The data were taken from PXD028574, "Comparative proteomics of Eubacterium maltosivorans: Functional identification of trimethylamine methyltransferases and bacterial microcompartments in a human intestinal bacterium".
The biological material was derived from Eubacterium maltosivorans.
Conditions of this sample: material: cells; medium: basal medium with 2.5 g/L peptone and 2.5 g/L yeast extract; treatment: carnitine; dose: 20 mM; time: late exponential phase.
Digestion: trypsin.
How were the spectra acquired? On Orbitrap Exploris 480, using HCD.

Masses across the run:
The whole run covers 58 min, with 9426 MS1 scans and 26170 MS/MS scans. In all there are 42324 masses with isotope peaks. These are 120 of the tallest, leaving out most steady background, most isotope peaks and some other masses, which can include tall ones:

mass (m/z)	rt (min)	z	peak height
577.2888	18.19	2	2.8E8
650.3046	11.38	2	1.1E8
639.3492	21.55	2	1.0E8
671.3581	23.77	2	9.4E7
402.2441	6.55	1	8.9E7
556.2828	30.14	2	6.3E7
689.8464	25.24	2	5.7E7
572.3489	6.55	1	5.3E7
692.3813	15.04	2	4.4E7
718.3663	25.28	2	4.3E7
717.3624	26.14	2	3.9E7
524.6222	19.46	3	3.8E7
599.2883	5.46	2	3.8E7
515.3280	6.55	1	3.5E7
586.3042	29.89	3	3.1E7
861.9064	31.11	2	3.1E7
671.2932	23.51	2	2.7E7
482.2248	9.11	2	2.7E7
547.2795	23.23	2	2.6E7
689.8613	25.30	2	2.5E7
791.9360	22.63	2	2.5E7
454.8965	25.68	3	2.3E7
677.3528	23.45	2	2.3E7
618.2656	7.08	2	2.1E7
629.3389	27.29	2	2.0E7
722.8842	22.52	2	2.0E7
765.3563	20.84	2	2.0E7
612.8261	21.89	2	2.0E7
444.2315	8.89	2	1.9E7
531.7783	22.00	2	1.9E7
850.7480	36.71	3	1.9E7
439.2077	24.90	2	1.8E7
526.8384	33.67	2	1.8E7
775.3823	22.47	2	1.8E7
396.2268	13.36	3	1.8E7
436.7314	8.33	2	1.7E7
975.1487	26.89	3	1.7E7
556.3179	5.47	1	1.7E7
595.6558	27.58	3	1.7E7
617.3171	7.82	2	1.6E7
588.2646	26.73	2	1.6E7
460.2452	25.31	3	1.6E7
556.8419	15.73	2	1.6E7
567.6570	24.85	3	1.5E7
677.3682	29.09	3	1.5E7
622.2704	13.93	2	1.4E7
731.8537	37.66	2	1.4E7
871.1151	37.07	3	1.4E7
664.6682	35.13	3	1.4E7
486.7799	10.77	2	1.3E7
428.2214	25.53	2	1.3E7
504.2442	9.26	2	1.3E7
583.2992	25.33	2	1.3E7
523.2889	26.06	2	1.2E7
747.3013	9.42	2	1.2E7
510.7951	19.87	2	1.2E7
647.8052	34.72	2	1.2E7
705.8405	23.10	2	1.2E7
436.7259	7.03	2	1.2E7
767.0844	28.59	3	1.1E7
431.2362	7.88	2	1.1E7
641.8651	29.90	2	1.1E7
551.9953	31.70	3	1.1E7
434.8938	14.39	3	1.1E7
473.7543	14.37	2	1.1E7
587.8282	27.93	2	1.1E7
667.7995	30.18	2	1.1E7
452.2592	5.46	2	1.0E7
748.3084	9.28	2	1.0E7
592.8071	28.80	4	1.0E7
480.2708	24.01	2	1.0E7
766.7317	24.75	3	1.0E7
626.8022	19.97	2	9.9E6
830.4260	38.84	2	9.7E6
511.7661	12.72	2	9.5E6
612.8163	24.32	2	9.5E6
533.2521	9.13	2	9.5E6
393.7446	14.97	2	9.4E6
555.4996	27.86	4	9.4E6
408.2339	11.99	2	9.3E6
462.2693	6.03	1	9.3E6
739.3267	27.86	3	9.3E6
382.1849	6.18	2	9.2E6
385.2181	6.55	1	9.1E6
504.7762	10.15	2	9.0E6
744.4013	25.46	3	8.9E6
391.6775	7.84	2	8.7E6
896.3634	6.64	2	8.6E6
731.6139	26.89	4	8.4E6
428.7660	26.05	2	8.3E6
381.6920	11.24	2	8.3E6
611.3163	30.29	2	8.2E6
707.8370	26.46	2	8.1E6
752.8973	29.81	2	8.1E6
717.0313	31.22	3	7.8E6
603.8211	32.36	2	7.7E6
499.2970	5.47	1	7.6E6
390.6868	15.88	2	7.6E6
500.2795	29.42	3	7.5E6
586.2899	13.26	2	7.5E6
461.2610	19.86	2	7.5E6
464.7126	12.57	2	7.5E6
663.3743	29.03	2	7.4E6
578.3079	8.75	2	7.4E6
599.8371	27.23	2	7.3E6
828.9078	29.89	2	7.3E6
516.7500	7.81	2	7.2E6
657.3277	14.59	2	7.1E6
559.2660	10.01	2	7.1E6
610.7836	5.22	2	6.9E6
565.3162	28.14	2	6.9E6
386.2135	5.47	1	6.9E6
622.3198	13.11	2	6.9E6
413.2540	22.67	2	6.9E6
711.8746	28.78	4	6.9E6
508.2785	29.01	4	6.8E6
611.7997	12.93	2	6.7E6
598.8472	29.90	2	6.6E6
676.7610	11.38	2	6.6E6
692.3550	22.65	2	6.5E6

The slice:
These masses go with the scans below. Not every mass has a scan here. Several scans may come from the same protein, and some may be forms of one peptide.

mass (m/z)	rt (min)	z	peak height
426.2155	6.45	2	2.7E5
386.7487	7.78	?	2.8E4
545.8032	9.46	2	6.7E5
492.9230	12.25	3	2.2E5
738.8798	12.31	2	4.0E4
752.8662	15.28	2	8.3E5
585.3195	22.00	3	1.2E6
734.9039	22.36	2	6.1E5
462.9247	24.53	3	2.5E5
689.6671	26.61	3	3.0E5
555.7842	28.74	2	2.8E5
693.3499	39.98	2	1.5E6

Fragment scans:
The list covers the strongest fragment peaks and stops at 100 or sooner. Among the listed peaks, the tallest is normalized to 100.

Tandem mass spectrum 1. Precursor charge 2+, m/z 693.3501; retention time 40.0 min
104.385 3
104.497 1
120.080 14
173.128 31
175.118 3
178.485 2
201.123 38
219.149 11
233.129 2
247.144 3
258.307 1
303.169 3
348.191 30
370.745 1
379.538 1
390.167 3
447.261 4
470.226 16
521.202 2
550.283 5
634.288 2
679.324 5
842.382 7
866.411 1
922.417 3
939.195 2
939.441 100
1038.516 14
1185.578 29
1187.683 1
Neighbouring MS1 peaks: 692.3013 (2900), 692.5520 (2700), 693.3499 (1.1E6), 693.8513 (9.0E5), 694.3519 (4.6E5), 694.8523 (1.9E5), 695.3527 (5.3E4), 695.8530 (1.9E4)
Ions assigned: 939.441 (y7); 201.123 (b2); 173.128 (a2); 348.191 (b3); 1185.578 (y9); 470.226 (y7^2); 120.080 (immonium F); 1038.516 (y8); 219.149 (internal-VF-28); 842.382 (y6); 679.324 (y5); 550.283 (y4); 447.261 (b4); 922.417 (y7-17); 390.167 (internal-PYE); 247.144 (internal-VF); 175.118 (y1); 634.288 (internal-PYEML); 521.202 (internal-PYEM)
Best candidate: TVFVPYEMLMR
Estimated probability: 0.99
Other possibilities: none in contention

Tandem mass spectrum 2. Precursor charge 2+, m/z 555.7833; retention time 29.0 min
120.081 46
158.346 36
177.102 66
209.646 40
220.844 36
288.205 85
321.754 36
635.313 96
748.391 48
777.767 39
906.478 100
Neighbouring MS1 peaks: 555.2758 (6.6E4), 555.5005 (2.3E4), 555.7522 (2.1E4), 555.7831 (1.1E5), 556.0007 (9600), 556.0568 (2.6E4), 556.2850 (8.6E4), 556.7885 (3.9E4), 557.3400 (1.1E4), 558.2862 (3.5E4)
Ions assigned: 906.478 (y8); 635.313 (y5); 288.205 (y2); 177.102 (a2); 748.391 (y6); 120.081 (immonium F)
Best candidate: GFSAITMDIR
Estimated probability: 0.90
Other possibilities: none in contention

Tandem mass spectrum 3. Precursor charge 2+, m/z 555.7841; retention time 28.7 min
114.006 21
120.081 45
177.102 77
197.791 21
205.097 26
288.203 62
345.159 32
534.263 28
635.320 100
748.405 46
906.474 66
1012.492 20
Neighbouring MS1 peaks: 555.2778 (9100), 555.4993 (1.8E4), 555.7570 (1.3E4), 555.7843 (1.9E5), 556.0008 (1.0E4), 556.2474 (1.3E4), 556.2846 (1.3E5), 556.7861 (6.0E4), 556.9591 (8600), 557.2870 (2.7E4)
Same precursor as scan 2 and at about the same time. Shared peaks include scan 2's y2, y5, y6 and y8.
Ions assigned: 635.320 (y5); 177.102 (a2); 906.474 (y8); 288.203 (y2); 748.405 (y6); 120.081 (immonium F); 345.159 (b4-18); 205.097 (b2)
Best candidate: GFSAITMDIR
Estimated probability: 0.99
Other possibilities: none in contention

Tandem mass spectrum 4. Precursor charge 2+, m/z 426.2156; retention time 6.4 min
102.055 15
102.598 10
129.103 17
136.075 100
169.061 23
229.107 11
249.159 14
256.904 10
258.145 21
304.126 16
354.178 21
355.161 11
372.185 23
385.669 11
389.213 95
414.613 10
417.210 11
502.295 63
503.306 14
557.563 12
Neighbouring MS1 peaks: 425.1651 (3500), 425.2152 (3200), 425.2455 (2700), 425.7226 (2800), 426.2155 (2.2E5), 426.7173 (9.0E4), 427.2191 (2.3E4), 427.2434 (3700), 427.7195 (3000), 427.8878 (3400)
Ions assigned: 136.075 (immonium Y); 389.213 (y3); 502.295 (y4); 169.061 (b2-18); 372.185 (y3-17); 258.145 (y2-17); 129.103 (y1-18); 102.055 (a1); 417.210 (prec-18^2)
Best candidate: EGYINQK
Estimated probability: 0.90
Other possibilities: none in contention

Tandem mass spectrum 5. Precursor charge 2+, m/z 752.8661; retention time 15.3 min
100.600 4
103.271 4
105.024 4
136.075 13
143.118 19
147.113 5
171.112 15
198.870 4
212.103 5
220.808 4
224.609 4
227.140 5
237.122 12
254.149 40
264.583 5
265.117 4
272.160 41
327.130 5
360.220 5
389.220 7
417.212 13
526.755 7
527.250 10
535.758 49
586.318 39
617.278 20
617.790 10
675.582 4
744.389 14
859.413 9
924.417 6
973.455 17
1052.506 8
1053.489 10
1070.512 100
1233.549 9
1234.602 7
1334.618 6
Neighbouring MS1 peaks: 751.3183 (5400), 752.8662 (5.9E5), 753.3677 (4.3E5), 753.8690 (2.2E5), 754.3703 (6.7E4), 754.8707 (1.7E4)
Ions assigned: 1070.512 (y10); 535.758 (y10^2); 272.160 (b3); 254.149 (b3-18); 586.318 (y5); 143.118 (a2); 973.455 (y9); 171.112 (b2); 744.389 (y7); 417.212 (b4-18); 136.075 (immonium Y); 237.122 (internal-TY-28); 1053.489 (y10-17); 859.413 (y8); 1052.506 (y10-18); 526.755 (y10-18^2); 1334.618 (y12); 147.113 (y1); 212.103 (internal-PN); 360.220 (y3); 327.130 (internal-PND); 265.117 (internal-TY)
Best candidate: GITYPNDGTPENVK
Estimated probability: 0.99
Other possibilities: none in contention

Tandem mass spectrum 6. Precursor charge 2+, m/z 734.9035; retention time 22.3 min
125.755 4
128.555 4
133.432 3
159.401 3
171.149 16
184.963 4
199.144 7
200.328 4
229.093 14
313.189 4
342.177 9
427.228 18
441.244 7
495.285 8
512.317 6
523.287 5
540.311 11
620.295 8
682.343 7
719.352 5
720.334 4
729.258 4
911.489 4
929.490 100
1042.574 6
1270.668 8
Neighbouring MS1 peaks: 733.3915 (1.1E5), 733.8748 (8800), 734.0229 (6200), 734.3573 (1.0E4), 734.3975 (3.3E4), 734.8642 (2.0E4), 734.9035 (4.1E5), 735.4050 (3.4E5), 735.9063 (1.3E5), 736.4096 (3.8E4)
Ions assigned: 929.490 (y8); 427.228 (b4); 171.149 (a2); 229.093 (internal-NN); 540.311 (b5); 342.177 (internal-NNI); 620.295 (y5); 1270.668 (y11); 199.144 (b2); 441.244 (internal-VNNI); 1042.574 (y9); 512.317 (a5); 523.287 (b5-17); 719.352 (y6); 313.189 (b3); 911.489 (y8-18)
Best candidate: VVNNIPLVNEETK
Estimated probability: 0.99
Other possibilities: none in contention

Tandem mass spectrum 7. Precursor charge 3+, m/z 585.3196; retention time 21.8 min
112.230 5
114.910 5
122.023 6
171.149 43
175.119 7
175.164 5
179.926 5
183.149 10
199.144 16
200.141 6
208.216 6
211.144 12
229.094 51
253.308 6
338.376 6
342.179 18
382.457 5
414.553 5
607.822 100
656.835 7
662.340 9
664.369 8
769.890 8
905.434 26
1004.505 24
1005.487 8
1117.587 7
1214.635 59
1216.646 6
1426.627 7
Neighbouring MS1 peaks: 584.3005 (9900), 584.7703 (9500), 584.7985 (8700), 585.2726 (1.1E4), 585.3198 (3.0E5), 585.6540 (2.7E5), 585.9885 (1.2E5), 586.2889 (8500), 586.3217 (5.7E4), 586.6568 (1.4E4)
Relative to scan 6, this peptide measures about 285.14 Da heavier. Recurring here: scan 6's b2. Shifted by that mass: scan 6's y5 to 905.434 (y7 here), y6 to 1004.505 (y8 here), y8 to 1214.635 (y10 here).
Ions assigned: 607.822 (y10^2); 1214.635 (y10); 229.094 (internal-NN); 171.149 (a2); 905.434 (y7); 1004.505 (y8); 342.179 (internal-NNI); 199.144 (b2); 211.144 (internal-IP); 183.149 (internal-IP-28); 662.340 (y5); 664.369 (y11^2); 769.890 (y13-17^2); 1117.587 (y9); 175.119 (y1)
Best candidate: VVNNIPLVNEETKER
Estimated probability: 0.99
Other possibilities: none in contention

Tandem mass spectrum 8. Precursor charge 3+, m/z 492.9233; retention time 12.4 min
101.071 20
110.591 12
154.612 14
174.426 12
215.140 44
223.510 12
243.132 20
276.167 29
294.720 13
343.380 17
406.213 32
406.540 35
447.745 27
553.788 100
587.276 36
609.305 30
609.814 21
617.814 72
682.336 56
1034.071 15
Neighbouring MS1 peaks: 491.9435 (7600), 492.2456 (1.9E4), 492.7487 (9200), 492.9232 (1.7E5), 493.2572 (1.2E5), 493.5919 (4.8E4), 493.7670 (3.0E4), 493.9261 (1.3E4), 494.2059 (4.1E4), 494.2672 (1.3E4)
Ions assigned: 553.788 (y9^2); 617.814 (y10^2); 682.336 (y11^2); 215.140 (a2); 609.305 (y10-17^2); 276.167 (y2); 447.745 (y7^2); 243.132 (b2); 101.071 (immonium Q)
Best candidate: LEQPDRVPHETR
Estimated probability: 0.90
Other possibilities: none in contention

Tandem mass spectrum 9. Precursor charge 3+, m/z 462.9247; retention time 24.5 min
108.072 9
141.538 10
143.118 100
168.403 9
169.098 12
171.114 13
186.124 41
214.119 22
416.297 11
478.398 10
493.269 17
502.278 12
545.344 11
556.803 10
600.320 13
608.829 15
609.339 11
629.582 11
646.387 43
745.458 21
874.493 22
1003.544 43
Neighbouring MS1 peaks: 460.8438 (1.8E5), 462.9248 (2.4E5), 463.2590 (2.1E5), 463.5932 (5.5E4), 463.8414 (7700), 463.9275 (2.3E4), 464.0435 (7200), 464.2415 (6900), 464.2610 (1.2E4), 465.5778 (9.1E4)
Ions assigned: 143.118 (a2); 646.387 (y5); 1003.544 (y8); 186.124 (internal-NV-28); 874.493 (y7); 214.119 (internal-NV); 745.458 (y6); 493.269 (y8-18^2); 608.829 (y10^2); 600.320 (y10-17^2); 171.114 (b2); 502.278 (y8^2); 416.297 (y3); 545.344 (y4)
Best candidate: GLNVEEVTELRK
Estimated probability: 0.99
Other possibilities: none in contention

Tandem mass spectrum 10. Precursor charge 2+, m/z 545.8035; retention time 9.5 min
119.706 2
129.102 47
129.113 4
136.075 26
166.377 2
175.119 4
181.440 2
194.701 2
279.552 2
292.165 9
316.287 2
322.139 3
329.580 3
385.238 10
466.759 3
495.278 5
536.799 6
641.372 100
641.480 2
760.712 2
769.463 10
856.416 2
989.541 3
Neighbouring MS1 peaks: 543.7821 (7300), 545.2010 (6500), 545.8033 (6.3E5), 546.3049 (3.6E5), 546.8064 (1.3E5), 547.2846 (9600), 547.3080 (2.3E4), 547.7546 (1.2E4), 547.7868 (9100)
Ions assigned: 641.372 (y6); 136.075 (immonium Y); 385.238 (y7^2); 769.463 (y7); 292.165 (internal-YK); 536.799 (prec-18^2); 495.278 (y9^2); 175.119 (y1); 129.113 (immonium R); 989.541 (y9); 322.139 (b3)
Best candidate: TGYKPNAIAR
Estimated probability: 0.90
Other possibilities: none in contention

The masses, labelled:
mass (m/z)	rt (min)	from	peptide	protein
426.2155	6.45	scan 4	EGYINQK	LacI family transcriptional regulator (A0A4V1GLK2)
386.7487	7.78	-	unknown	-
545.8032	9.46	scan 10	TGYKPNAIAR	LacI family transcriptional regulator (A0A4V1GLK2)
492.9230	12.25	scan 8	LEQPDRVPHETR	Uroporphyrinogen decarboxylase (URO-D) domain-containing protein (A0A4P9CBX7)
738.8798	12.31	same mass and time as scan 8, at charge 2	LEQPDRVPHETR	Uroporphyrinogen decarboxylase (URO-D) domain-containing protein (A0A4P9CBX7)
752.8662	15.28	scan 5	GITYPNDGTPENVK	Uroporphyrinogen decarboxylase (URO-D) domain-containing protein (A0A4P9CBX7)
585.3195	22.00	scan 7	VVNNIPLVNEETKER	LacI family transcriptional regulator (A0A4V1GLK2)
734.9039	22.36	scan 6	VVNNIPLVNEETK	LacI family transcriptional regulator (A0A4V1GLK2)
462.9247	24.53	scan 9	GLNVEEVTELRK	rplJ
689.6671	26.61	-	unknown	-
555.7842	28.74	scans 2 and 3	GFSAITMDIR	Uroporphyrinogen decarboxylase (URO-D) domain-containing protein (A0A4P9CBX7)
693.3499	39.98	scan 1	TVFVPYEMLMR	LacI family transcriptional regulator (A0A4V1GLK2)

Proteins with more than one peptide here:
- Scans 1, 4, 6, 7 and 10: 5 peptides of LacI family transcriptional regulator (CPZ25_001705, A0A4V1GLK2). These scans cover residues 22-36, 44-53, 189-195 and 318-328 of its 337 residues.
- Scans 2, 3, 5 and 8: 3 peptides of Uroporphyrinogen decarboxylase (URO-D) domain-containing protein (CPZ25_017860, A0A4P9CBX7). These scans cover residues 23-34, 196-205 and 360-373 of its 385 residues.